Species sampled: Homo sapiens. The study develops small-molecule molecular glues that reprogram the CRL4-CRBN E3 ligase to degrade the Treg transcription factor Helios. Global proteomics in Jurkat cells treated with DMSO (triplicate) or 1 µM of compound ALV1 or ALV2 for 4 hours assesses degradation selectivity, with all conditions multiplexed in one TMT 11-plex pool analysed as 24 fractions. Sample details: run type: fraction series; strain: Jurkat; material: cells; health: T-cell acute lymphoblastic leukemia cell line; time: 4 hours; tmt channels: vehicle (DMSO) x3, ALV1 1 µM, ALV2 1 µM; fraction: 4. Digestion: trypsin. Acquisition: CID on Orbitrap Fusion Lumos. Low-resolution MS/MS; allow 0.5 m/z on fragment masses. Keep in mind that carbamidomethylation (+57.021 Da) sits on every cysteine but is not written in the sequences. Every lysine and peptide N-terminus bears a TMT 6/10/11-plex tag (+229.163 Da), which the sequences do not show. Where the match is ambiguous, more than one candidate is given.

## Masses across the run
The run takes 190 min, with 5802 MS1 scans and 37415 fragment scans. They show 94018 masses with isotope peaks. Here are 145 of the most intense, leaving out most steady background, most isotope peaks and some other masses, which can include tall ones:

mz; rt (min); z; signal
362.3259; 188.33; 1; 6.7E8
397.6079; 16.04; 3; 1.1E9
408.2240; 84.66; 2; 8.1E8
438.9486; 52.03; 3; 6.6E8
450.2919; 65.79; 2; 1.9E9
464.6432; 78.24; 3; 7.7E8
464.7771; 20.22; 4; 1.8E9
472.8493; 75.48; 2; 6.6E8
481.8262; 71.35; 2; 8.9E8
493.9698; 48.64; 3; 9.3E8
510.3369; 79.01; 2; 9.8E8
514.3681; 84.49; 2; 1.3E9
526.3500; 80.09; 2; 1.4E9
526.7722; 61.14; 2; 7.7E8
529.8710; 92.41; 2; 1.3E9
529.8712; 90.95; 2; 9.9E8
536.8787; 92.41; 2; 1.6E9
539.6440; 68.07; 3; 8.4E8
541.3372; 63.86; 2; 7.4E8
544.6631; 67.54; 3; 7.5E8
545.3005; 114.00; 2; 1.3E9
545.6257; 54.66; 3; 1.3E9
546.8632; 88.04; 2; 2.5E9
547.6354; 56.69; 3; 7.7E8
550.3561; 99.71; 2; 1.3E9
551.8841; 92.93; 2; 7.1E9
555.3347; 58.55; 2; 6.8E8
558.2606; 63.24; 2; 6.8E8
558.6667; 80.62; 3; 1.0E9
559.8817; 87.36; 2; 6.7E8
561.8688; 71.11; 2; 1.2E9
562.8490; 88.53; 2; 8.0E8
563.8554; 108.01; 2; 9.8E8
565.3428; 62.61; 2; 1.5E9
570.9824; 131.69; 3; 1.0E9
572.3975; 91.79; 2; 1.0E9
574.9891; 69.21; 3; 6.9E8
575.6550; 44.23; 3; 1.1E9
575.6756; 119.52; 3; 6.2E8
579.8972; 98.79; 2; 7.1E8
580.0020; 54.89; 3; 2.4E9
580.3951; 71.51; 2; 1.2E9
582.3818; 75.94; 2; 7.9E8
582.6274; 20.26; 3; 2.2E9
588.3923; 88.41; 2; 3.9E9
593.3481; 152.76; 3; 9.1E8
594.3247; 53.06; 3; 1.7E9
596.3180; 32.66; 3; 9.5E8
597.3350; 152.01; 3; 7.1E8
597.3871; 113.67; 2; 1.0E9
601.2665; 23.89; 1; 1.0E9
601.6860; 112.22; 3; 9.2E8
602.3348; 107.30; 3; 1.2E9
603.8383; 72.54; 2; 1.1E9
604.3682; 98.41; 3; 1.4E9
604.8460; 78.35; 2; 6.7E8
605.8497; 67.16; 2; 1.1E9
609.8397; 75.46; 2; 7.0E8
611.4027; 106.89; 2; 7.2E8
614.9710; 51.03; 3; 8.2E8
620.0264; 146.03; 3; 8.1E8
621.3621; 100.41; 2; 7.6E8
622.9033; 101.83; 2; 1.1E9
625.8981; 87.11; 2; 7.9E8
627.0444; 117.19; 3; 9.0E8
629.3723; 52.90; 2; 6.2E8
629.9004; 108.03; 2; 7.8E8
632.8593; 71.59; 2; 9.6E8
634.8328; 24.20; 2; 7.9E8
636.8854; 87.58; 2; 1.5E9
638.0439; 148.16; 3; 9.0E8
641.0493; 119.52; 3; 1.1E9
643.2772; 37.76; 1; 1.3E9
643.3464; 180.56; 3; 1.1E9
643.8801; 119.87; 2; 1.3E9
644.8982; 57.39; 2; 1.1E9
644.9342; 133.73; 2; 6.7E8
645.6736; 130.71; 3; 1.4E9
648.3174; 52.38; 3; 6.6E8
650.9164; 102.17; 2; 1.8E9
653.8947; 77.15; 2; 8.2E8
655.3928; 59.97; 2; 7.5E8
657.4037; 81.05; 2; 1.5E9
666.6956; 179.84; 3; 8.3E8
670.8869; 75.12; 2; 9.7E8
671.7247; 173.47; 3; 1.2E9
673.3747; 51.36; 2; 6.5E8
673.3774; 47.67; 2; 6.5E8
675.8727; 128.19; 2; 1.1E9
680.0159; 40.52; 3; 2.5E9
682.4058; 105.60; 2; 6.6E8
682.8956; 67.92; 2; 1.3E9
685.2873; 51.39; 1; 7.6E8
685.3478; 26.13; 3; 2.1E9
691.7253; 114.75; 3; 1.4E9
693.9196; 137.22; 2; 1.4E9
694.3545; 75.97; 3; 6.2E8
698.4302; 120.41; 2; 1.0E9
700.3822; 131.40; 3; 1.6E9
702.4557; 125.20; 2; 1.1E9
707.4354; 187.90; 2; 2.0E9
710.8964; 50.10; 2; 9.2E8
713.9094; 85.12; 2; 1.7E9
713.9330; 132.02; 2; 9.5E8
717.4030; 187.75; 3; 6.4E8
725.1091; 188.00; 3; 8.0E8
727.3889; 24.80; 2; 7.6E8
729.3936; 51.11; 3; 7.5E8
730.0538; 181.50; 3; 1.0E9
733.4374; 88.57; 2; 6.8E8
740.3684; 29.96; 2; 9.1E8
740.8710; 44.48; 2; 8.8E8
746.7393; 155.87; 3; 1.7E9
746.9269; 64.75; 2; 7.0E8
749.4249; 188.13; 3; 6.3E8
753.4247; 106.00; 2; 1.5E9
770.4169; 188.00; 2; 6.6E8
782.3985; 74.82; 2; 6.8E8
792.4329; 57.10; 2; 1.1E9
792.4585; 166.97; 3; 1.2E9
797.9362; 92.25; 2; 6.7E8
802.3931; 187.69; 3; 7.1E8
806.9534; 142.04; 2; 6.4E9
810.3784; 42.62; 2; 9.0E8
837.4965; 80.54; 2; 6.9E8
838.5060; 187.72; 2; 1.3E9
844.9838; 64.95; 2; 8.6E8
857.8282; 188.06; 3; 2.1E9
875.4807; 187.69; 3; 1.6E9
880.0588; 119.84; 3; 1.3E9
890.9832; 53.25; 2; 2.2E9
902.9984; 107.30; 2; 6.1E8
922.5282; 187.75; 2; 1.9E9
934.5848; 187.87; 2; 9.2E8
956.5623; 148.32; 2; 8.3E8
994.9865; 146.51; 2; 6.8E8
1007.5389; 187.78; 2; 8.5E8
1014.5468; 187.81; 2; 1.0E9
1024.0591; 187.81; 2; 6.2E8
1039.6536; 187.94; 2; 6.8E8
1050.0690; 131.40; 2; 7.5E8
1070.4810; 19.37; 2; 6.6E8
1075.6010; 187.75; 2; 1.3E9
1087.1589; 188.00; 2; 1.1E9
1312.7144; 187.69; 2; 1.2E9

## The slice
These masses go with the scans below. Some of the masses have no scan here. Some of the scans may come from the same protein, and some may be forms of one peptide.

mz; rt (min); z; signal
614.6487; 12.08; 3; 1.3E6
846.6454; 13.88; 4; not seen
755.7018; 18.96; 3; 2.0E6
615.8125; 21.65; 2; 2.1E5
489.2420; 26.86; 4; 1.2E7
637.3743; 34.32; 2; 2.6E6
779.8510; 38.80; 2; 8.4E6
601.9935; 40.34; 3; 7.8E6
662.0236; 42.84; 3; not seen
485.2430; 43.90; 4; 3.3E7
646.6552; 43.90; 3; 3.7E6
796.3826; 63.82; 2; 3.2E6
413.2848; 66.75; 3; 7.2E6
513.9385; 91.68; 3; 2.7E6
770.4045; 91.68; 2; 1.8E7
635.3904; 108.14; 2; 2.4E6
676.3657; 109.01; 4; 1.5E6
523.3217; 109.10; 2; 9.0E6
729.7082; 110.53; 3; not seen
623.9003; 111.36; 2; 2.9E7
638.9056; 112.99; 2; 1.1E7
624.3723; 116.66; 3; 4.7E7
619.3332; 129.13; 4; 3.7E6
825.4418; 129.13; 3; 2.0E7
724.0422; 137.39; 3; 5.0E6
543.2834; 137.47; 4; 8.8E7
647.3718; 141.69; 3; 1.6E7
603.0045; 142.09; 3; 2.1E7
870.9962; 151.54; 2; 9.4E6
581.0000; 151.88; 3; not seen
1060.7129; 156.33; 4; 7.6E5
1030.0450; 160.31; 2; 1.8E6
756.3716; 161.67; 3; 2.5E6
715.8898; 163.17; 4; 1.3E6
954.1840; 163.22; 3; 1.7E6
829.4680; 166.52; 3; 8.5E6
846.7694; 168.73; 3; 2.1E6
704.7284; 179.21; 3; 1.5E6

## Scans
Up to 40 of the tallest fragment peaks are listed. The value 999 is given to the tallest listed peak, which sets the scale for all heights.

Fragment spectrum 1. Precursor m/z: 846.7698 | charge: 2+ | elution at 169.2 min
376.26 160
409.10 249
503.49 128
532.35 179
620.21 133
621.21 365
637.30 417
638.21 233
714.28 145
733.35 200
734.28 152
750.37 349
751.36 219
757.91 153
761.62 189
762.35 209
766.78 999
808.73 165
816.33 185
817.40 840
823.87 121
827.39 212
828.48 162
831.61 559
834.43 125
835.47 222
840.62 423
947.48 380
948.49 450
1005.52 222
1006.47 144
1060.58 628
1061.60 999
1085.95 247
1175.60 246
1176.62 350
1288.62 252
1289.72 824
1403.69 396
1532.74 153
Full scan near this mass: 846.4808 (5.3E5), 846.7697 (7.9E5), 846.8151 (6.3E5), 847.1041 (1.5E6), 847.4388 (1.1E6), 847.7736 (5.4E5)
Annotation: no assignments
Best match: no confident match

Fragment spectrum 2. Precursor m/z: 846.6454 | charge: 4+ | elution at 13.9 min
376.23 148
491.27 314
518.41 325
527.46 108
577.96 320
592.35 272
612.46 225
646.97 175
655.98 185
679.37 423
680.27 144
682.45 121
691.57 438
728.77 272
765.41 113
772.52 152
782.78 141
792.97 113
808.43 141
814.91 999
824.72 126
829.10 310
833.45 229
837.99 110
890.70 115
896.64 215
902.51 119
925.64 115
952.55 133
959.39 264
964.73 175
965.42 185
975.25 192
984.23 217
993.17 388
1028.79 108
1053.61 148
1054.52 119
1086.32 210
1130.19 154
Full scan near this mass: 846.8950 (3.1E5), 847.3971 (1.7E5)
Annotation:
| m/z | ion |
|---|---|
| 376.23 | y1 |
| 808.43 | y5 |
| 952.55 | y7 |
| 993.17 | y17^2+ |
| 1028.79 | y18^2+ |
| 1053.61 | b9 |
| 527.46 | b9^2+ |
| 577.96 | b10^2+ |
| 772.52 | b15^2+ |
| 965.42 | b18^2+ |
| 1086.32 | b20^2+ |
| 491.27 | y2 or b3 |
| 592.35 | y3 or b4 |
| 679.37 | y4 or b5 |
| 1054.52 | b9 13C |
Best match: SSSTSSSTVTSSAGSEQQNQSSSGSESTDK, 0.90
Source protein: RING1 and YY1-binding protein (RYBP, Q8N488)

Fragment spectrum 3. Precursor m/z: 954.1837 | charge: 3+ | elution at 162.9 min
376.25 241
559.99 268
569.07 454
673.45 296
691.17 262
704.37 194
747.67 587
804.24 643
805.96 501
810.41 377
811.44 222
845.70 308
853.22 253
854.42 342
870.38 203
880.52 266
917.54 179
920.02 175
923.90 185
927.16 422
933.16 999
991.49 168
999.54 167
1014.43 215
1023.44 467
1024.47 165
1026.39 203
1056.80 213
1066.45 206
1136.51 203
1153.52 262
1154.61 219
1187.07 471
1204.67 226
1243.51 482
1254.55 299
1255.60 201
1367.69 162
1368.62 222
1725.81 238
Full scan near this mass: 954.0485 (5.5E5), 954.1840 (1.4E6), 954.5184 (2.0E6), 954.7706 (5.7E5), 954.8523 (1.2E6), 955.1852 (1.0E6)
Annotation:
| m/z | ion |
|---|---|
| 376.25 | y1 |
| 1066.45 | y7 |
| 1153.52 | y8 |
| 1254.55 | y9 |
| 1367.69 | y10 |
| 927.16 | y14^2+ |
| 1026.39 | y16^2+ |
| 673.45 | b4 |
| 810.41 | b5 |
| 569.07 | b8^2+ |
| 691.17 | b10^2+ |
| 747.67 | b11^2+ |
| 804.24 | b12^2+ |
| 854.42 | b13^2+ |
| 1056.80 | b17^2+ |
| 1187.07 | b19^2+ |
| 1243.51 | b20^2+ |
| 991.49 | b7-NH3 |
| 845.70 | b13-H2O^2+ |
| 1136.51 | b8 or y8-NH3 |
| 811.44 | b5 13C |
| 1154.61 | y8 13C |
| 1255.60 | y9 13C |
Best match: CIAVHPTQPFILTSSDDM(ox)LIK, 0.99
Source protein: Coatomer subunit beta' (COPB2, P35606)

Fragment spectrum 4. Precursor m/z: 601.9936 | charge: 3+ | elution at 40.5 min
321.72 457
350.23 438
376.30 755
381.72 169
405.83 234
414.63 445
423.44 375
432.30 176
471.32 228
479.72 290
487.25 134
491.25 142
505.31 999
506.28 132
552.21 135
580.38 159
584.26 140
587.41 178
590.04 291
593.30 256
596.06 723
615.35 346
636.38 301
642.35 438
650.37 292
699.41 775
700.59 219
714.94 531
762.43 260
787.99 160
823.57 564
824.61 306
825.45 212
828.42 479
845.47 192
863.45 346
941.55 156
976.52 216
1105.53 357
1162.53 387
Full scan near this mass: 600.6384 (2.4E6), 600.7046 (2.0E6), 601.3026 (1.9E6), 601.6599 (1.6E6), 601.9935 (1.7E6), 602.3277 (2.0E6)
Annotation:
| m/z | ion |
|---|---|
| 376.30 | y1 |
| 505.31 | y2 |
| 642.35 | y3 |
| 321.72 | y3^2+ |
| 699.41 | y4 |
| 350.23 | y4^2+ |
| 828.42 | y5 |
| 941.55 | y6 |
| 471.32 | y6^2+ |
| 615.35 | b4 |
| 762.43 | b5 |
| 381.72 | b5^2+ |
| 863.45 | b6 |
| 432.30 | b6^2+ |
| 976.52 | b7 |
| 1105.53 | b8 |
| 1162.53 | b9 |
| 650.37 | b10^2+ |
| 714.94 | b11^2+ |
| 487.25 | y2-H2O |
| 845.47 | b6-H2O |
| 423.44 | b6-H2O^2+ |
| 479.72 | b7-H2O^2+ |
| 596.06 | precursor-H2O^3+ |
| 506.28 | y2 13C |
| 700.59 | y4 13C |
Best match: SSPNFTLEGHEK, 0.99
Source protein: Coatomer subunit beta' (COPB2, P35606)

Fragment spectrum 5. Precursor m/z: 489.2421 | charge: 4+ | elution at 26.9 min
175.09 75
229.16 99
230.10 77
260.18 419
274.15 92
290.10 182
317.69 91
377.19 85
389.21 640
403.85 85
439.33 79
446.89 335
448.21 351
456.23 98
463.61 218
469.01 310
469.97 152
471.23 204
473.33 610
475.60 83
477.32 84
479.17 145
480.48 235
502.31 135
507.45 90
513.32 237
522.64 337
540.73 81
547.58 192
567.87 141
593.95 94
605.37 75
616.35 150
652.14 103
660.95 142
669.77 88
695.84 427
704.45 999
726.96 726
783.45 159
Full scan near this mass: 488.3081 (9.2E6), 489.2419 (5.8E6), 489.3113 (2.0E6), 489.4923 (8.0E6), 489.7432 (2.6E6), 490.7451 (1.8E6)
Annotation:
| m/z | ion |
|---|---|
| 175.09 | y1 |
| 290.10 | y2 |
| 389.21 | y3 |
| 502.31 | y4 |
| 616.35 | y5 |
| 567.87 | y9^2+ |
| 704.45 | y11^2+ |
| 377.19 | b1 |
| 448.21 | b2 |
| 605.37 | b8^2+ |
| 669.77 | b9^2+ |
| 446.89 | b9^3+ |
| 726.96 | b10^2+ |
| 783.45 | b11^2+ |
| 522.64 | b11^3+ |
| 660.95 | y10^2+ or b9-H2O^2+ |
Best match: M(ox)AVSWHHDENLVDR, 0.99
Source protein: Alpha-ketoglutarate-dependent dioxygenase FTO (FTO, Q9C0B1)

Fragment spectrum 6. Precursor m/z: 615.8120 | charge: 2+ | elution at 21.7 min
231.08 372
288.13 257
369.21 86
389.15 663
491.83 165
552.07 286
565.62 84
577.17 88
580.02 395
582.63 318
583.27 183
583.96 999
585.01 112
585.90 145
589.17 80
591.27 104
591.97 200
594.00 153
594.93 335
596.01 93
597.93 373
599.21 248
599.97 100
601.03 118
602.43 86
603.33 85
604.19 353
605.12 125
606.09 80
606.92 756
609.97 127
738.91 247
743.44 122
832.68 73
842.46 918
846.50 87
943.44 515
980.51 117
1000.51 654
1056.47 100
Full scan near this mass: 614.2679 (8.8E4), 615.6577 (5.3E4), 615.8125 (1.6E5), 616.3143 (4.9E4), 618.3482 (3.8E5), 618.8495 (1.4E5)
Annotation:
| m/z | ion |
|---|---|
| 231.08 | y2 |
| 288.13 | y3 |
| 389.15 | y4 |
| 743.44 | b6 |
| 842.46 | b7 |
| 943.44 | b8 |
| 1000.51 | b9 |
| 606.92 | precursor-H2O^2+ |
Best match: GAEAANVTGPD, 0.98
Source protein: Y-box-binding protein 3 (YBX3, P16989)

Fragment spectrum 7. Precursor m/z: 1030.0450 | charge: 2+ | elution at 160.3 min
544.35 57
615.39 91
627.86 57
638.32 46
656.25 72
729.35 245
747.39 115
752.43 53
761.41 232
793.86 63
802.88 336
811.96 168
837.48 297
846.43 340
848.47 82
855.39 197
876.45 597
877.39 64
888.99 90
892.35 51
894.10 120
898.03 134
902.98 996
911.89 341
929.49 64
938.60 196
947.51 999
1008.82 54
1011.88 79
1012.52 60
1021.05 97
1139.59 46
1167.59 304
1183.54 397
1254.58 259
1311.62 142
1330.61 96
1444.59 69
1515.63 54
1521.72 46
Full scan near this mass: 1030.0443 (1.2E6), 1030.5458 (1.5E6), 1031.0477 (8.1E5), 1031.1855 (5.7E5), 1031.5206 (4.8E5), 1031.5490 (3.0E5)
Annotation:
| m/z | ion |
|---|---|
| 892.35 | y9 |
| 1183.54 | y12 |
| 1330.61 | y13 |
| 1444.59 | y14 |
| 1515.63 | y15 |
| 544.35 | b3 |
| 615.39 | b4 |
| 729.35 | b5 |
| 876.45 | b6 |
| 1167.59 | b9 |
| 1254.58 | b10 |
| 627.86 | b10^2+ |
| 1311.62 | b11 |
| 656.25 | b11^2+ |
| 1521.72 | b13 |
| 761.41 | b13^2+ |
| 811.96 | b14^2+ |
| 855.39 | b15^2+ |
| 911.89 | b16^2+ |
| 947.51 | b17^2+ |
| 1012.52 | b8-H2O |
| 938.60 | b17-H2O^2+ |
| 848.47 | a6 |
| 1139.59 | a9 |
| 1021.05 | precursor-H2O^2+ |
| 877.39 | b6 13C |
Best match: TNVANFPGHSGPITSIAF, 0.99
Source protein: Pre-mRNA-processing factor 19 (PRPF19, Q9UMS4)

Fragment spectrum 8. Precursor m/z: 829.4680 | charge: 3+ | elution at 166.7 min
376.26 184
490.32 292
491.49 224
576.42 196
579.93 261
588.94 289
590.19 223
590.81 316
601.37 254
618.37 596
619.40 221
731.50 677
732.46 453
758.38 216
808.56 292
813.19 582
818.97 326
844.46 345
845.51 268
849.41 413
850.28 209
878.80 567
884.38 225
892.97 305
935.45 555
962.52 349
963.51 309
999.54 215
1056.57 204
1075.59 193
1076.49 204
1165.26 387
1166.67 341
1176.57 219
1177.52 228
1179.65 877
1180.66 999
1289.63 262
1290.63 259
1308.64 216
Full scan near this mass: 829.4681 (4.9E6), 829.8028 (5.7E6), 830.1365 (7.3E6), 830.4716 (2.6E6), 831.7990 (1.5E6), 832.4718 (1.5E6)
Annotation:
| m/z | ion |
|---|---|
| 376.26 | y1 |
| 490.32 | y2 |
| 731.50 | y4 |
| 844.46 | y5 |
| 1179.65 | y8 |
| 849.41 | b6 |
| 962.52 | b7 |
| 1075.59 | b8 |
| 1176.57 | b9 |
| 588.94 | b9^2+ |
| 878.80 | b14^2+ |
| 999.54 | b16^2+ |
| 601.37 | y3-NH3 |
| 579.93 | b9-H2O^2+ |
| 1289.63 | b10-H2O |
| 618.37 | y3 or b4 |
| 935.45 | y14^2+ or b15^2+ |
| 850.28 | b6 13C |
| 1290.63 | b10-H2O 13C |
Best match: TSLSACIITMPTHLIQNK, 0.99
Source protein: Elongator complex protein 4 (ELP4, Q96EB1)

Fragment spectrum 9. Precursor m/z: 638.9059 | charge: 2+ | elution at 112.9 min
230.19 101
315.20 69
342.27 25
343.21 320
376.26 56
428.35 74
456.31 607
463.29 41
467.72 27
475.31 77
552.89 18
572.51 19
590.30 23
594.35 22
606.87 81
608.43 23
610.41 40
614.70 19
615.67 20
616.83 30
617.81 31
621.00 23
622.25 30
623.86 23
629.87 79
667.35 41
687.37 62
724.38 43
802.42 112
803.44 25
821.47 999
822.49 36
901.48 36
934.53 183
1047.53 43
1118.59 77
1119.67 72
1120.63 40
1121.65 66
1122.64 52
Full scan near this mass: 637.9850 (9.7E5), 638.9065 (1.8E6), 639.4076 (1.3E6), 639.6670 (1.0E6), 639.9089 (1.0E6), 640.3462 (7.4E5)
Annotation:
| m/z | ion |
|---|---|
| 376.26 | y1 |
| 463.29 | y2 |
| 724.38 | y5 |
| 821.47 | y6 |
| 934.53 | y7 |
| 467.72 | y7^2+ |
| 343.21 | b1 |
| 456.31 | b2 |
| 901.48 | b7 |
| 315.20 | a1 |
| 428.35 | a2 |
| 629.87 | precursor-H2O^2+ |
| 822.49 | y6 13C |
Best match: LLPGGFSK, 0.99
Source protein: Diacylglycerol kinase theta (DGKQ, P52824)

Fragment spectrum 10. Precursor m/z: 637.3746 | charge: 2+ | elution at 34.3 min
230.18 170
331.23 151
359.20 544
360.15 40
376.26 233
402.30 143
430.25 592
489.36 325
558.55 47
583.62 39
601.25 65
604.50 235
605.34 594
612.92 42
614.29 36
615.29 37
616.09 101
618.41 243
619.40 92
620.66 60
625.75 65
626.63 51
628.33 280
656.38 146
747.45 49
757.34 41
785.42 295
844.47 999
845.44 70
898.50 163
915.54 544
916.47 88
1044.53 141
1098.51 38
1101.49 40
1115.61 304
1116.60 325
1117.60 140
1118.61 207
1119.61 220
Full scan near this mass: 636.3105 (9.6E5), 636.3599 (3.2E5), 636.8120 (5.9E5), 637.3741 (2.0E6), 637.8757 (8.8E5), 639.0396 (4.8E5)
Annotation:
| m/z | ion |
|---|---|
| 376.26 | y1 |
| 489.36 | y2 |
| 618.41 | y3 |
| 747.45 | y4 |
| 844.47 | y5 |
| 915.54 | y6 |
| 359.20 | b1 |
| 430.25 | b2 |
| 656.38 | b4 |
| 785.42 | b5 |
| 898.50 | b6 |
| 601.25 | y3-NH3 |
| 331.23 | a1 |
| 402.30 | a2 |
| 757.34 | a5 |
| 360.15 | b1 13C |
| 619.40 | y3 13C |
| 845.44 | y5 13C |
| 916.47 | y6 13C |
Best match: EAPEELK, 0.99
Source protein: Mediator of RNA polymerase II transcription subunit 13-like (MED13L, Q71F56)

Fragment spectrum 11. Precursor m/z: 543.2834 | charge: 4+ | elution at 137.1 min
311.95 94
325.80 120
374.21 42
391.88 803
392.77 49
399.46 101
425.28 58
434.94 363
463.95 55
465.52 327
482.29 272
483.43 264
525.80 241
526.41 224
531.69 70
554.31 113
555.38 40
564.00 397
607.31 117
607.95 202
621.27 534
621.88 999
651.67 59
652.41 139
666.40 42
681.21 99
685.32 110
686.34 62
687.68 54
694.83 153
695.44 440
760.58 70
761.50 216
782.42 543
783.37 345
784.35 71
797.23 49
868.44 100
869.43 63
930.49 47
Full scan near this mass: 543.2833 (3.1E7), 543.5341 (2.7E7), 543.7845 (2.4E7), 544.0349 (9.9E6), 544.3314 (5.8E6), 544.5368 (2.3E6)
Annotation:
| m/z | ion |
|---|---|
| 425.28 | y3 |
| 554.31 | y4 |
| 685.32 | y5 |
| 782.42 | y6 |
| 391.88 | y6^2+ |
| 465.52 | y7^2+ |
| 564.00 | y14^3+ |
| 482.29 | b2 |
| 325.80 | b4^2+ |
| 399.46 | b5^2+ |
| 868.44 | b6 |
| 621.27 | b9^2+ |
| 694.83 | b10^2+ |
| 434.94 | b6^2+ or y10^3+ |
| 555.38 | y4 13C |
| 686.34 | y5 13C |
| 783.37 | y6 13C |
| 869.43 | b6 13C |
Best match: DHPAFAPLYFPMELHR, 0.99
Source protein: Heme oxygenase 2 (HMOX2, P30519)

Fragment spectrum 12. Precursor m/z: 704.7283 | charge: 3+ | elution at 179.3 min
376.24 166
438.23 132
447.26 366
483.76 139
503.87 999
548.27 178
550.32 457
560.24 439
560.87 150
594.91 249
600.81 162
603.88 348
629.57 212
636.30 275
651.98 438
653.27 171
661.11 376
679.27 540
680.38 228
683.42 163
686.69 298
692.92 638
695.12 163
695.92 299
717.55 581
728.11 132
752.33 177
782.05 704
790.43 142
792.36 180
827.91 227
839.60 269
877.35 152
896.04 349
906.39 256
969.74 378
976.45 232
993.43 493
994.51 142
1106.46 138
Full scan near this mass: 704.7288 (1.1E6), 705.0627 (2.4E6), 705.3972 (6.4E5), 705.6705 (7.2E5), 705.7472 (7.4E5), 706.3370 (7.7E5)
Annotation:
| m/z | ion |
|---|---|
| 550.32 | y4 |
| 679.27 | y5 |
| 792.36 | y6 |
| 906.39 | y7 |
| 993.43 | y8 |
| 1106.46 | y9 |
| 447.26 | b6^2+ |
| 503.87 | b7^2+ |
| 560.24 | b8^2+ |
| 603.88 | b9^2+ |
| 661.11 | b10^2+ |
| 717.55 | b11^2+ |
| 782.05 | b12^2+ |
| 839.60 | b13^2+ |
| 896.04 | b14^2+ |
| 969.74 | b15^2+ |
| 976.45 | y8-NH3 |
| 594.91 | b9-H2O^2+ |
| 651.98 | b10-H2O^2+ |
| 680.38 | y5 13C |
| 994.51 | y8 13C |
Best match: HLIATQLLSNLEDIM(ox)R, 0.99
Source protein: Adhesion G protein-coupled receptor E5 (ADGRE5, P48960)

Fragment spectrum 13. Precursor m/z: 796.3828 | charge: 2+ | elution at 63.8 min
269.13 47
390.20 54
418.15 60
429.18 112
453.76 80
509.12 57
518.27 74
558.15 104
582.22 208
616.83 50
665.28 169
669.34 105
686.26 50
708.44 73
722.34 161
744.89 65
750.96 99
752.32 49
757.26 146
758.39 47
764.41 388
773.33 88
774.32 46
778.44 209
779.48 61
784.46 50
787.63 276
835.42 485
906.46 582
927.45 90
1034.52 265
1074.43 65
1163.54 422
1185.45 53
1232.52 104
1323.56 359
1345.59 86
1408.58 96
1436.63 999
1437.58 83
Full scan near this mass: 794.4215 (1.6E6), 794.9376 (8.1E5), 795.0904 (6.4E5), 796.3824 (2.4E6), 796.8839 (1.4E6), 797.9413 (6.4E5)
Annotation:
| m/z | ion |
|---|---|
| 269.13 | y2 |
| 429.18 | y3 |
| 558.15 | y4 |
| 686.26 | y5 |
| 757.26 | y6 |
| 927.45 | y8 |
| 1074.43 | y9 |
| 390.20 | b1 |
| 518.27 | b2 |
| 665.28 | b3 |
| 722.34 | b4 |
| 835.42 | b5 |
| 906.46 | b6 |
| 1034.52 | b7 |
| 1163.54 | b8 |
| 1323.56 | b9 |
| 1436.63 | b10 |
| 669.34 | y5-NH3 |
| 1185.45 | y10-NH3 |
| 787.63 | precursor-H2O^2+ |
| 758.39 | y6 13C |
| 1437.58 | b10 13C |
Best match: CQFGLAQECLH, 0.99
Source protein: Coatomer subunit beta' (COPB2, P35606)

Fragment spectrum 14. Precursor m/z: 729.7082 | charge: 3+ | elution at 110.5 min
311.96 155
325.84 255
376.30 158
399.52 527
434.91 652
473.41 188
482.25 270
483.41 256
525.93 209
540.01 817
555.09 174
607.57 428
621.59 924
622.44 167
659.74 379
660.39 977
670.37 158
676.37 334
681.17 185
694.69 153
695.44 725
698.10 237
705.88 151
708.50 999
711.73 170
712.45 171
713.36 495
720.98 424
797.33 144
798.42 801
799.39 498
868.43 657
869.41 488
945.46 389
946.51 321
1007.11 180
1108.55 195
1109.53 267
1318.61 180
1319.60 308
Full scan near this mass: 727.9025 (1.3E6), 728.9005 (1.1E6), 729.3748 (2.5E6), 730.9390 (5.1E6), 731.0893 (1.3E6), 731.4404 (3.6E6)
Annotation:
| m/z | ion |
|---|---|
| 311.96 | y2 |
| 798.42 | y6 |
| 945.46 | y7 |
| 473.41 | y7^2+ |
| 1108.55 | y8 |
| 555.09 | y8^2+ |
| 1318.61 | y10 |
| 659.74 | y10^2+ |
| 482.25 | b2 |
| 325.84 | b4^2+ |
| 797.33 | b5 |
| 868.43 | b6 |
| 434.91 | b6^2+ |
| 540.01 | b8^2+ |
| 621.59 | b9^2+ |
| 399.52 | b5^2+ or y6^2+ |
| 799.39 | y6 13C |
Best match: DHPAFAPLYFPM(ox)ELHR selected as M+1, 0.99
Source protein: Heme oxygenase 2 (HMOX2, P30519)

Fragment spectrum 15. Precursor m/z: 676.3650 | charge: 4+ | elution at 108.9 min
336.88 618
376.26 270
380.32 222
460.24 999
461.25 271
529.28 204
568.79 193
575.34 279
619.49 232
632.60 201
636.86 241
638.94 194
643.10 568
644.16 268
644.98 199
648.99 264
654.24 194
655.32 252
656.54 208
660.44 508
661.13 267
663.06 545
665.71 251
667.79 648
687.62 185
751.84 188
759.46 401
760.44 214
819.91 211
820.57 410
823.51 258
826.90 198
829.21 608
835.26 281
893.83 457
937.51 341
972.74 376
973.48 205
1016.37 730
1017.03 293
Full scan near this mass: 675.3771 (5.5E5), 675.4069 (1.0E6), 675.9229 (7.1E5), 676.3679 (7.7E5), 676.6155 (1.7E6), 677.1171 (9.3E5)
Annotation:
| m/z | ion |
|---|---|
| 460.24 | y4 |
| 575.34 | y5 |
| 336.88 | y6^2+ |
| 759.46 | y7 |
| 380.32 | y7^2+ |
| 638.94 | y12^2+ |
| 819.91 | b13^2+ |
| 893.83 | b14^2+ |
| 972.74 | b16^2+ |
| 1016.37 | b17^2+ |
| 655.32 | y6-NH3 |
| 461.25 | y4 13C |
Best match: VTSVVFHPSQDLVFSASPDATIR, 0.90
Source protein: Pre-mRNA-processing factor 19 (PRPF19, Q9UMS4)

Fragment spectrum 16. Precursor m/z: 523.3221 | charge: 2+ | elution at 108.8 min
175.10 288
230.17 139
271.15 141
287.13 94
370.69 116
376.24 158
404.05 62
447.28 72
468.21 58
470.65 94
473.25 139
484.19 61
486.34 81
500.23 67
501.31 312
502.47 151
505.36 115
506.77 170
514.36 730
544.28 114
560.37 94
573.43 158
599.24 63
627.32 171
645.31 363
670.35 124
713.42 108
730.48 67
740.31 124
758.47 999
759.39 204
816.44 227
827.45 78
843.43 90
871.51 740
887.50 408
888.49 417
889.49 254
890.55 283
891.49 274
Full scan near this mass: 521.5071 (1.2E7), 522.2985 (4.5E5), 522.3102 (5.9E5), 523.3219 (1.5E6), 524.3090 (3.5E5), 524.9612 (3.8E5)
Annotation:
| m/z | ion |
|---|---|
| 175.10 | y1 |
| 573.43 | y5 |
| 759.39 | y6 |
| 287.13 | b1 |
| 473.25 | b2 |
| 544.28 | b3 |
| 645.31 | b4 |
| 758.47 | b5 |
| 871.51 | b6 |
| 271.15 | y2-NH3 |
| 484.19 | y4-H2O |
| 627.32 | b4-H2O |
| 740.31 | b5-H2O |
| 730.48 | a5 |
| 514.36 | precursor-H2O^2+ |
Best match: GWATLLR, 0.99
Source protein: DDB1- and CUL4-associated factor 10 (DCAF10, Q5QP82)

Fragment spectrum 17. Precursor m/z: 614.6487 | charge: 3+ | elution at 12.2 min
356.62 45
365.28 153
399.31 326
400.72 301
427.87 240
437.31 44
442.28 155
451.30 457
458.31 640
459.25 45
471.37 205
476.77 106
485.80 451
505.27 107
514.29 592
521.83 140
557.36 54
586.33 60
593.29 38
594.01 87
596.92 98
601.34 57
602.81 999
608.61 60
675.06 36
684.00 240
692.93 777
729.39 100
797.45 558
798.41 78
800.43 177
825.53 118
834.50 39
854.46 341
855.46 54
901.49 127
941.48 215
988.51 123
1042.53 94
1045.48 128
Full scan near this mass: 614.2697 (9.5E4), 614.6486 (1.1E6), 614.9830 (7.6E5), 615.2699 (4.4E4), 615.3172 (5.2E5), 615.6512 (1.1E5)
Annotation:
| m/z | ion |
|---|---|
| 458.31 | y4 |
| 586.33 | y5 |
| 797.45 | y7 |
| 399.31 | y7^2+ |
| 854.46 | y8 |
| 427.87 | y8^2+ |
| 941.48 | y9 |
| 471.37 | y9^2+ |
| 1042.53 | y10 |
| 521.83 | y10^2+ |
| 557.36 | y11^2+ |
| 601.34 | b3 |
| 729.39 | b4 |
| 365.28 | b4^2+ |
| 800.43 | b5 |
| 400.72 | b5^2+ |
| 901.49 | b6 |
| 451.30 | b6^2+ |
| 988.51 | b7 |
| 1045.48 | b8 |
| 692.93 | b11^2+ |
| 834.50 | b14^2+ |
| 485.80 | b7-H2O^2+ |
| 514.29 | b8-H2O^2+ |
| 684.00 | b11-H2O^2+ |
| 825.53 | b14-H2O^2+ |
| 608.61 | precursor-H2O^3+ |
| 459.25 | y4 13C |
| 798.41 | y7 13C |
| 855.46 | y8 13C |
Best match: ENQQATSGPNQPSVR, 0.99
Source protein: Y-box-binding protein 3 (YBX3, P16989)

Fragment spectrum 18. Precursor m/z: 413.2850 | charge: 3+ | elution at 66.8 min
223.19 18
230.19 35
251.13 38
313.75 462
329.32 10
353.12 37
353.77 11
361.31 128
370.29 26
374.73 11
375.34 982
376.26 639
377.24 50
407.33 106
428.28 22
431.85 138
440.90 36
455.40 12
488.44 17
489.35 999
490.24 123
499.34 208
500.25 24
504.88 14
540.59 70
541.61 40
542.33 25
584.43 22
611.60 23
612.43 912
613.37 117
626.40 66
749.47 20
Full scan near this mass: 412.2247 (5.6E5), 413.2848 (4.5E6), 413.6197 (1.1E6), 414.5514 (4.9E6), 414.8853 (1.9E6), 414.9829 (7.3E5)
Annotation:
| m/z | ion |
|---|---|
| 376.26 | y1 |
| 489.35 | y2 |
| 626.40 | y3 |
| 313.75 | y3^2+ |
| 370.29 | y4^2+ |
| 428.28 | b2 |
| 499.34 | b3 |
| 612.43 | b4 |
| 749.47 | b5 |
| 375.34 | b5^2+ |
| 431.85 | b6^2+ |
| 361.31 | y4-H2O^2+ |
| 407.33 | precursor-H2O^3+ |
| 377.24 | y1 13C |
| 490.24 | y2 13C |
| 500.25 | b3 13C |
| 613.37 | b4 13C |
Best match: VVALHLK, 0.99
Source protein: Transcription termination factor 2 (TTF2, Q9UNY4)

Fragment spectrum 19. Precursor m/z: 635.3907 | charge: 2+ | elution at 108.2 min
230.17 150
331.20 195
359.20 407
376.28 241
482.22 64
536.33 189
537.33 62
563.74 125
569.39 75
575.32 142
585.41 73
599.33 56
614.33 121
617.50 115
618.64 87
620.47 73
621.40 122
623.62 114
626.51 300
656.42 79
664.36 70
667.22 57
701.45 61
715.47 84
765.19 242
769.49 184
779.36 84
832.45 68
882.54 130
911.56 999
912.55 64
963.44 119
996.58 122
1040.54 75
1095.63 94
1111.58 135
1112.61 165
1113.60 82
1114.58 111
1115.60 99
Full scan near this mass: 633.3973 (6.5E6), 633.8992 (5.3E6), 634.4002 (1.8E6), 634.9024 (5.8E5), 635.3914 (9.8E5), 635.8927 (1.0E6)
Annotation:
| m/z | ion |
|---|---|
| 614.33 | y5 |
| 701.45 | y6 |
| 911.56 | y8 |
| 359.20 | b1 |
| 569.39 | b3 |
| 656.42 | b4 |
| 769.49 | b5 |
| 882.54 | b6 |
| 996.58 | b7 |
| 1095.63 | b8 |
| 331.20 | a1 |
| 626.51 | precursor-H2O^2+ |
| 912.55 | y8 13C |
Best match: EPLSLINVR, 0.99
Source protein: Serine/threonine-protein phosphatase PGAM5, mitochondrial (PGAM5, Q96HS1)

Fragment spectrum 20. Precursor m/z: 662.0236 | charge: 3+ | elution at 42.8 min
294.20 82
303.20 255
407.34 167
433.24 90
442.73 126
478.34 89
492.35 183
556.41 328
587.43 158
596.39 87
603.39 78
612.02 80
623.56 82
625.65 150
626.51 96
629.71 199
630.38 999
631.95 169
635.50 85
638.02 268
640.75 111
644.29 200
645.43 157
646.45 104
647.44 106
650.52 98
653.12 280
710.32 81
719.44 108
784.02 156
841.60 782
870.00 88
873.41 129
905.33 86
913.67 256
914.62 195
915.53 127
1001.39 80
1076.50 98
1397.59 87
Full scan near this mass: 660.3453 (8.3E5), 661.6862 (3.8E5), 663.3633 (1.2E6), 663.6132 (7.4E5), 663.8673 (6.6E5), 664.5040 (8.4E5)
Annotation:
| m/z | ion |
|---|---|
| 303.20 | y3 |
| 710.32 | y6 |
| 873.41 | y7 |
| 1001.39 | y8 |
| 1397.59 | y12 |
| 587.43 | b1 |
| 294.20 | b1^2+ |
| 407.34 | b3^2+ |
| 442.73 | b4^2+ |
| 556.41 | b6^2+ |
| 638.02 | b7^2+ |
| 719.44 | b8^2+ |
| 784.02 | b9^2+ |
| 841.60 | b10^2+ |
| 870.00 | b11^2+ |
| 905.33 | b12^2+ |
| 492.35 | b5^2+ or y8-H2O^2+ |
Best match: KPEAVQYYEDGAR, 0.99
Source protein: Serine/threonine-protein phosphatase PGAM5, mitochondrial (PGAM5, Q96HS1)

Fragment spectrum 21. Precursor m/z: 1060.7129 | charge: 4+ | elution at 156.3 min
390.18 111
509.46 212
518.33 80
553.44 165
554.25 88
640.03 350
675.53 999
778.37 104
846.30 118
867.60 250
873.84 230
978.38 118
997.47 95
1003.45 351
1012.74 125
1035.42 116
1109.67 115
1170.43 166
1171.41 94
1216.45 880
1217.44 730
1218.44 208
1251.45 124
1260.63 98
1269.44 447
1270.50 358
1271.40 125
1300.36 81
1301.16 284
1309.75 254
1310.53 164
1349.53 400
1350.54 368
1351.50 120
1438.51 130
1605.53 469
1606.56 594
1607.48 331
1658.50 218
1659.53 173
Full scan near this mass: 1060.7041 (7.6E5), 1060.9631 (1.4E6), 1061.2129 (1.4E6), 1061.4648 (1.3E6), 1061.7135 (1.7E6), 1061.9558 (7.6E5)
Annotation: no assignments
Best match: none found

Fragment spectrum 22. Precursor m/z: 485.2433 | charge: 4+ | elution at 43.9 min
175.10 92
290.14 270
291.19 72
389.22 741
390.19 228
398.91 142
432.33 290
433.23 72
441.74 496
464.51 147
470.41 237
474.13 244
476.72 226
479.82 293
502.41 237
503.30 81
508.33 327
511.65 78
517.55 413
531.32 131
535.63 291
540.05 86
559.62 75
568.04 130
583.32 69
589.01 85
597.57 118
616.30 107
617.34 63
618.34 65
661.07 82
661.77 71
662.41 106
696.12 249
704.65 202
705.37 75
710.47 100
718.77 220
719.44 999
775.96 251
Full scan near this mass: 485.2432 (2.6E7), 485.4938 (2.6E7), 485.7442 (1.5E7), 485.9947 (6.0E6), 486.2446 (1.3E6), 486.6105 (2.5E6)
Against scan 5, this peptide measures about 16.00 Da lighter. Recurring here: scan 5's y1, y2, y3, y4, y5, y9^2+ and y11^2+. Shifted by that mass, divided by the ion's charge: that scan's b2 to 432.33, b8^2+ to 597.57, b9^2+ to 661.77, b9^3+ to 441.74, b10^2+ to 718.77.
Annotation:
| m/z | ion |
|---|---|
| 175.10 | y1 |
| 290.14 | y2 |
| 389.22 | y3 |
| 502.41 | y4 |
| 616.30 | y5 |
| 568.04 | y9^2+ |
| 661.07 | y10^2+ |
| 704.65 | y11^2+ |
| 432.33 | b2 |
| 531.32 | b3 |
| 618.34 | b4 |
| 540.05 | b7^2+ |
| 597.57 | b8^2+ |
| 661.77 | b9^2+ |
| 441.74 | b9^3+ |
| 718.77 | b10^2+ |
| 479.82 | b10^3+ |
| 517.55 | b11^3+ |
| 390.19 | y3 13C |
| 433.23 | b2 13C |
Best match: MAVSWHHDENLVDR, 0.99
Source protein: Alpha-ketoglutarate-dependent dioxygenase FTO (FTO, Q9C0B1)

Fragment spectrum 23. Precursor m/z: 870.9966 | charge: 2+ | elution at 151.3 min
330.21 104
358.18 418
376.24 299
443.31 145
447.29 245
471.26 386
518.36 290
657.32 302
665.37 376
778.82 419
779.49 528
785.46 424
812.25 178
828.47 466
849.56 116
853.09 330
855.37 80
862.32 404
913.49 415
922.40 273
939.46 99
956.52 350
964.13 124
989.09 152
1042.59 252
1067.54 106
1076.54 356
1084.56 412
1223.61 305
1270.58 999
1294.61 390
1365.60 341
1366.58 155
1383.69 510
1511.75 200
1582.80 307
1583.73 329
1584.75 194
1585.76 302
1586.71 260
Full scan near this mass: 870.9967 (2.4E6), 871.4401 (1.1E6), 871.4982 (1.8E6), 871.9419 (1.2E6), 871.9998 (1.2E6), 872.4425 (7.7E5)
Annotation:
| m/z | ion |
|---|---|
| 376.24 | y1 |
| 447.29 | y2 |
| 518.36 | y3 |
| 665.37 | y4 |
| 828.47 | y5 |
| 956.52 | y6 |
| 1084.56 | y7 |
| 1270.58 | y8 |
| 1383.69 | y9 |
| 358.18 | b1 |
| 471.26 | b2 |
| 657.32 | b3 |
| 785.46 | b4 |
| 913.49 | b5 |
| 1076.54 | b6 |
| 1223.61 | b7 |
| 1294.61 | b8 |
| 1365.60 | b9 |
| 939.46 | y6-NH3 |
| 1067.54 | y7-NH3 |
| 330.21 | a1 |
| 443.31 | a2 |
| 862.32 | precursor-H2O^2+ |
| 1366.58 | b9 13C |
Best match: QIWQQYFAAK, 0.99
Source protein: ATP synthase mitochondrial F1 complex assembly factor 1 (ATPAF1, Q5TC12)

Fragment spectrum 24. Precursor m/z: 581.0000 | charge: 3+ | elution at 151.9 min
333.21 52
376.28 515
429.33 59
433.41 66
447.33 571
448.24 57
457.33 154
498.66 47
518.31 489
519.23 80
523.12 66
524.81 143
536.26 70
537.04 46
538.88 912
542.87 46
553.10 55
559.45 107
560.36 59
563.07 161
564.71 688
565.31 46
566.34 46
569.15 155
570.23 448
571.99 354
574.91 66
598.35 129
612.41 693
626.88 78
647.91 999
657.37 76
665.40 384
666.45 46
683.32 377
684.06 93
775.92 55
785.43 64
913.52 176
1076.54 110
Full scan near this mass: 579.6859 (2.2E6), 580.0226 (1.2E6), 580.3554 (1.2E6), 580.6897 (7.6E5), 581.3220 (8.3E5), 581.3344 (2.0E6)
The same neutral mass as scan 23, at another charge. Shared peaks include that scan's b3, b4, b5, b6, y1, y2, y3 and y4.
Annotation:
| m/z | ion |
|---|---|
| 376.28 | y1 |
| 447.33 | y2 |
| 518.31 | y3 |
| 665.40 | y4 |
| 333.21 | y4^2+ |
| 542.87 | y7^2+ |
| 657.37 | b3 |
| 785.43 | b4 |
| 913.52 | b5 |
| 457.33 | b5^2+ |
| 1076.54 | b6 |
| 538.88 | b6^2+ |
| 612.41 | b7^2+ |
| 647.91 | b8^2+ |
| 683.32 | b9^2+ |
| 429.33 | y2-H2O |
| 519.23 | y3 13C |
| 666.45 | y4 13C |
Best match: QIWQQYFAAK, 0.99
Source protein: ATP synthase mitochondrial F1 complex assembly factor 1 (ATPAF1, Q5TC12)

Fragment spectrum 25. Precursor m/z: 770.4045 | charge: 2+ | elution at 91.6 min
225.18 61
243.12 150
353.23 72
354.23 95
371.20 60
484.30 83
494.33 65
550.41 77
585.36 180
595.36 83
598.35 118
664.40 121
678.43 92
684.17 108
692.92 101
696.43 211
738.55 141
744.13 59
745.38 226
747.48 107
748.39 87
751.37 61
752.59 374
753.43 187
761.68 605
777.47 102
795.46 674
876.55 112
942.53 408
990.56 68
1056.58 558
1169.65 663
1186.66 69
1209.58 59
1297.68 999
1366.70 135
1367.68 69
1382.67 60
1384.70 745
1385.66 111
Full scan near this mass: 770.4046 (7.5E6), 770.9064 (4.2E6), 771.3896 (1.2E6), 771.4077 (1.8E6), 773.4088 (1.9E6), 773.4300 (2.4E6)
Annotation:
| m/z | ion |
|---|---|
| 243.12 | y2 |
| 371.20 | y3 |
| 484.30 | y4 |
| 598.35 | y5 |
| 745.38 | y6 |
| 1209.58 | y10 |
| 494.33 | b2 |
| 595.36 | b3 |
| 696.43 | b4 |
| 795.46 | b5 |
| 942.53 | b6 |
| 1056.58 | b7 |
| 1169.65 | b8 |
| 1297.68 | b9 |
| 1384.70 | b10 |
| 225.18 | y2-H2O |
| 353.23 | y3-H2O |
| 354.23 | y3-NH3 |
| 678.43 | b4-H2O |
| 777.47 | b5-H2O |
| 1366.70 | b10-H2O |
| 761.68 | precursor-H2O^2+ |
| 1385.66 | b10 13C |
Best match: TYTTVFNLQSH, 0.99
Source protein: Transcription factor IIIA (GTF3A, Q92664)

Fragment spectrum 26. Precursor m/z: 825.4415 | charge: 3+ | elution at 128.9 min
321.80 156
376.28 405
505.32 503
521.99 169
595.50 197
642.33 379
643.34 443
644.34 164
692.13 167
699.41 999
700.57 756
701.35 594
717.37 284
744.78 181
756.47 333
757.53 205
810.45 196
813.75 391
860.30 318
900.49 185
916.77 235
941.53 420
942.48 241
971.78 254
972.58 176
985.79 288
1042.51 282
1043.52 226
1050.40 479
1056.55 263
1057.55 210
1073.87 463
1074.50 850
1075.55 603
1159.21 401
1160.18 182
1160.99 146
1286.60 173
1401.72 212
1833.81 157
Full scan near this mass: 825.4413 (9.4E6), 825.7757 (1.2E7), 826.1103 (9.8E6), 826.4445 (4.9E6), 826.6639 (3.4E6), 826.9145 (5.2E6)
Compared with scan 4, this peptide measures about 670.34 Da heavier. Recurring here: that scan's y1, y2, y3, y3^2+, y4 and y6. Moved by the same mass, divided by the ion's charge: scan 4's b5^2+ to 717.37 (b11^2+ here), b10^2+ to 985.79 (b16^2+ here), b11^2+ to 1050.40 (b17^2+ here).
Annotation:
| m/z | ion |
|---|---|
| 376.28 | y1 |
| 505.32 | y2 |
| 642.33 | y3 |
| 321.80 | y3^2+ |
| 699.41 | y4 |
| 941.53 | y6 |
| 1042.51 | y7 |
| 521.99 | y7^2+ |
| 595.50 | y8^2+ |
| 744.78 | y11^2+ |
| 860.30 | y14^2+ |
| 916.77 | y15^2+ |
| 1073.87 | y17^2+ |
| 756.47 | b4 |
| 900.49 | b6 |
| 1074.50 | b8 |
| 717.37 | b11^2+ |
| 985.79 | b16^2+ |
| 1050.40 | b17^2+ |
| 810.45 | y5-H2O |
| 1286.60 | y9-NH3 |
| 692.13 | y10-H2O^2+ |
| 971.78 | y16-H2O^2+ |
| 1056.55 | b8-H2O |
| 643.34 | b3 or b10^2+ |
| 757.53 | b4 13C |
| 942.48 | y6 13C |
| 1043.52 | y7 13C |
| 1075.55 | b8 13C |
Best match: VWQLGSSSPNFTLEGHEK, 0.99
Source protein: Coatomer subunit beta' (COPB2, P35606)

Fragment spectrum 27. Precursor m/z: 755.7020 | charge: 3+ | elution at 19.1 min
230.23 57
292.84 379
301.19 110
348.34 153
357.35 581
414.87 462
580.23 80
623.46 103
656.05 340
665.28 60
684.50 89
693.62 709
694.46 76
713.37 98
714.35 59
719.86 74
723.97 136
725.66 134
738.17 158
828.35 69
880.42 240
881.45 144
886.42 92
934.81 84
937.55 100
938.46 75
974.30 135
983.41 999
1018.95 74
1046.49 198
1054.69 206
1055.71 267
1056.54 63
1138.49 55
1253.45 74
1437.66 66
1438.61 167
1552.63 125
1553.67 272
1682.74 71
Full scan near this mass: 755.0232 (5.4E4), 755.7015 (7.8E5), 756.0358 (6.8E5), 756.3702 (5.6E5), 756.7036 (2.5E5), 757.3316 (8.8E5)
Annotation:
| m/z | ion |
|---|---|
| 292.84 | y5^2+ |
| 713.37 | y6 |
| 357.35 | y6^2+ |
| 828.35 | y7 |
| 414.87 | y7^2+ |
| 665.28 | y12^2+ |
| 693.62 | y13^2+ |
| 934.81 | y19^2+ |
| 983.41 | y20^2+ |
| 301.19 | b1 |
| 880.42 | b8 |
| 937.55 | b9 |
| 1437.66 | b14 |
| 1552.63 | b15 |
| 1046.49 | b20^2+ |
| 684.50 | y13-H2O^2+ |
| 1553.67 | y15-H2O |
| 623.46 | b5 or y19^3+ |
| 656.05 | y20^3+ or y12-H2O^2+ |
| 714.35 | y6 13C |
| 881.45 | b8 13C |
| 938.46 | b9 13C |
Best match: APPGAAGEGPGCADDEGPVRR, 0.99
Source protein: Isoform 3 of LIM domain kinase 2 (LIMK2, P53671-3)

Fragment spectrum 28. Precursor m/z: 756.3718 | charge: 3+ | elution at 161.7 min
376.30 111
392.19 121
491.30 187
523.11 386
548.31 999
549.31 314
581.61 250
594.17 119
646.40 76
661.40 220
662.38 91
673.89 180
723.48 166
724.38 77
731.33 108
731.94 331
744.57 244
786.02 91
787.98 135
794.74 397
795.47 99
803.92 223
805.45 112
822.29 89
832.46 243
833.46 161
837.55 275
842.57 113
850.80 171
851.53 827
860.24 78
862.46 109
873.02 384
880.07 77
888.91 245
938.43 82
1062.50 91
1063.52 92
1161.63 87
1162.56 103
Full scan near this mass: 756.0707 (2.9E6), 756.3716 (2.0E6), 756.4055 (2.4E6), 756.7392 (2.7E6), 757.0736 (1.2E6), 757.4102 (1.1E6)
Annotation:
| m/z | ion |
|---|---|
| 392.19 | y3 |
| 523.11 | y4 |
| 594.17 | y5 |
| 822.29 | y7 |
| 1162.56 | y10 |
| 581.61 | y10^2+ |
| 673.89 | b10^2+ |
| 723.48 | b11^2+ |
| 787.98 | b12^2+ |
| 837.55 | b13^2+ |
| 873.02 | b14^2+ |
| 938.43 | b15^2+ |
| 646.40 | y11-H2O^2+ |
Best match: QAESPESFQLVEVAMGCR, 0.90
Source protein: Diacylglycerol kinase theta (DGKQ, P52824)

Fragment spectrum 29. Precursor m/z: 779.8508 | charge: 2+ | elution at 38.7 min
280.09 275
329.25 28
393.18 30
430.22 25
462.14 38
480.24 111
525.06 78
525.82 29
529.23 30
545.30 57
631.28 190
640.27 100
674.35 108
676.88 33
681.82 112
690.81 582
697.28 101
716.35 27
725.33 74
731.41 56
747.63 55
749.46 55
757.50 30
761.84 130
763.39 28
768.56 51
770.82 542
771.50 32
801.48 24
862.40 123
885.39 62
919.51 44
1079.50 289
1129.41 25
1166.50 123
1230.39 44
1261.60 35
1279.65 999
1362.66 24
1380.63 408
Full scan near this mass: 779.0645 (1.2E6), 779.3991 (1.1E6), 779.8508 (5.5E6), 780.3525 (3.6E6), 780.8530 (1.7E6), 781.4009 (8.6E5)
Annotation:
| m/z | ion |
|---|---|
| 280.09 | y2 |
| 393.18 | y3 |
| 480.24 | y4 |
| 640.27 | y5 |
| 697.28 | y6 |
| 885.39 | y8 |
| 1129.41 | y10 |
| 1230.39 | y11 |
| 329.25 | b1 |
| 430.22 | b2 |
| 545.30 | b3 |
| 674.35 | b4 |
| 862.40 | b6 |
| 919.51 | b7 |
| 1079.50 | b8 |
| 1166.50 | b9 |
| 1279.65 | b10 |
| 1380.63 | b11 |
| 462.14 | y4-H2O |
| 757.50 | b5-H2O |
| 1261.60 | b10-H2O |
| 1362.66 | b11-H2O |
| 770.82 | precursor-H2O^2+ |
Best match: VTDETSGCSLTC, 0.99
Source protein: Pre-mRNA-processing factor 19 (PRPF19, Q9UMS4)

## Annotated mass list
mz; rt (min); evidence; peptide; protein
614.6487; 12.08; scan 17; ENQQATSGPNQPSVR; YBX3
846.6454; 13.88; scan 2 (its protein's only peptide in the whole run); SSSTSSSTVTSSAGSEQQNQSSSGSESTDK; RYBP (rests on one peptide)
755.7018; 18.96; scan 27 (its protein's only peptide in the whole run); APPGAAGEGPGCADDEGPVRR; LIMK2 (rests on one peptide)
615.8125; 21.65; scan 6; GAEAANVTGPD; YBX3
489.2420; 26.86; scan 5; M(ox)AVSWHHDENLVDR; FTO
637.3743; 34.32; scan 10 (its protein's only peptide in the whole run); EAPEELK; MED13L (rests on one peptide)
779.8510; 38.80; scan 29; VTDETSGCSLTC; PRPF19
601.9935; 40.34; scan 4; SSPNFTLEGHEK; COPB2
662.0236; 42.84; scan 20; KPEAVQYYEDGAR; PGAM5
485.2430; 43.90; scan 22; MAVSWHHDENLVDR; FTO
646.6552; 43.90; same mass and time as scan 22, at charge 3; MAVSWHHDENLVDR; FTO
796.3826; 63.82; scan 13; CQFGLAQECLH; COPB2
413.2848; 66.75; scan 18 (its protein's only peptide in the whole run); VVALHLK; TTF2 (rests on one peptide)
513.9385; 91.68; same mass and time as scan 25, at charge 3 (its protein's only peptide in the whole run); TYTTVFNLQSH; GTF3A (rests on one peptide)
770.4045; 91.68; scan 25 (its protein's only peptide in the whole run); TYTTVFNLQSH; GTF3A (rests on one peptide)
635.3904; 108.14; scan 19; EPLSLINVR; PGAM5
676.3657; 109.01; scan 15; VTSVVFHPSQDLVFSASPDATIR; PRPF19
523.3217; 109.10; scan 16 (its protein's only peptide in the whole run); GWATLLR; DCAF10 (rests on one peptide)
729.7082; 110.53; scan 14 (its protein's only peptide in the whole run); DHPAFAPLYFPM(ox)ELHR selected as M+1; HMOX2 (rests on one peptide)
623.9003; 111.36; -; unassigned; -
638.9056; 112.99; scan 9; LLPGGFSK; DGKQ
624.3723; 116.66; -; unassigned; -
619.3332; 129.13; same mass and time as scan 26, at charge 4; VWQLGSSSPNFTLEGHEK; COPB2
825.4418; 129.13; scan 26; VWQLGSSSPNFTLEGHEK; COPB2
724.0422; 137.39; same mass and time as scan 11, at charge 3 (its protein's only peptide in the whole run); DHPAFAPLYFPMELHR; HMOX2 (rests on one peptide)
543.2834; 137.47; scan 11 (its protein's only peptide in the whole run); DHPAFAPLYFPMELHR; HMOX2 (rests on one peptide)
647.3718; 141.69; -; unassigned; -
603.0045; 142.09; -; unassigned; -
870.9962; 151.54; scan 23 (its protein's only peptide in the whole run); QIWQQYFAAK; ATPAF1 (rests on one peptide)
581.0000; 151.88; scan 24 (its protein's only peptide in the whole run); QIWQQYFAAK; ATPAF1 (rests on one peptide)
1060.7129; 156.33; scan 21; unassigned; -
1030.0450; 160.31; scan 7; TNVANFPGHSGPITSIAF; PRPF19
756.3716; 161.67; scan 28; QAESPESFQLVEVAMGCR; DGKQ
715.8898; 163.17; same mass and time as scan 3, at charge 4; CIAVHPTQPFILTSSDDM(ox)LIK; COPB2
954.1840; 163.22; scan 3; CIAVHPTQPFILTSSDDM(ox)LIK; COPB2
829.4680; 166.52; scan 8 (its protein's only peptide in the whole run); TSLSACIITMPTHLIQNK; ELP4 (rests on one peptide)
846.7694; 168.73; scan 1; unassigned; -
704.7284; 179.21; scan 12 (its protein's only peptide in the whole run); HLIATQLLSNLEDIM(ox)R; ADGRE5 (rests on one peptide)

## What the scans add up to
- Scans 3, 4, 13 and 26: 4 peptides of Coatomer subunit beta' (COPB2, P35606). These scans cover residues 104-124, 169-186 and 681-691 of its 906 residues.
- Scans 6 and 17: 2 peptides of Y-box-binding protein 3 (YBX3, P16989). These scans cover residues 151-161 and 312-326 of its 372 residues.
- Scans 7, 15 and 29: 3 peptides of Pre-mRNA-processing factor 19 (PRPF19, Q9UMS4). These scans cover residues 267-289, 344-355 and 383-400 of its 504 residues.
- Scans 9 and 28: 2 peptides of Diacylglycerol kinase theta (DGKQ, P52824). These scans cover residues 251-258 and 437-454 of its 942 residues.
- Scans 19 and 20: 2 peptides of Serine/threonine-protein phosphatase PGAM5, mitochondrial (PGAM5, Q96HS1). These scans cover residues 66-74 and 191-203 of its 289 residues.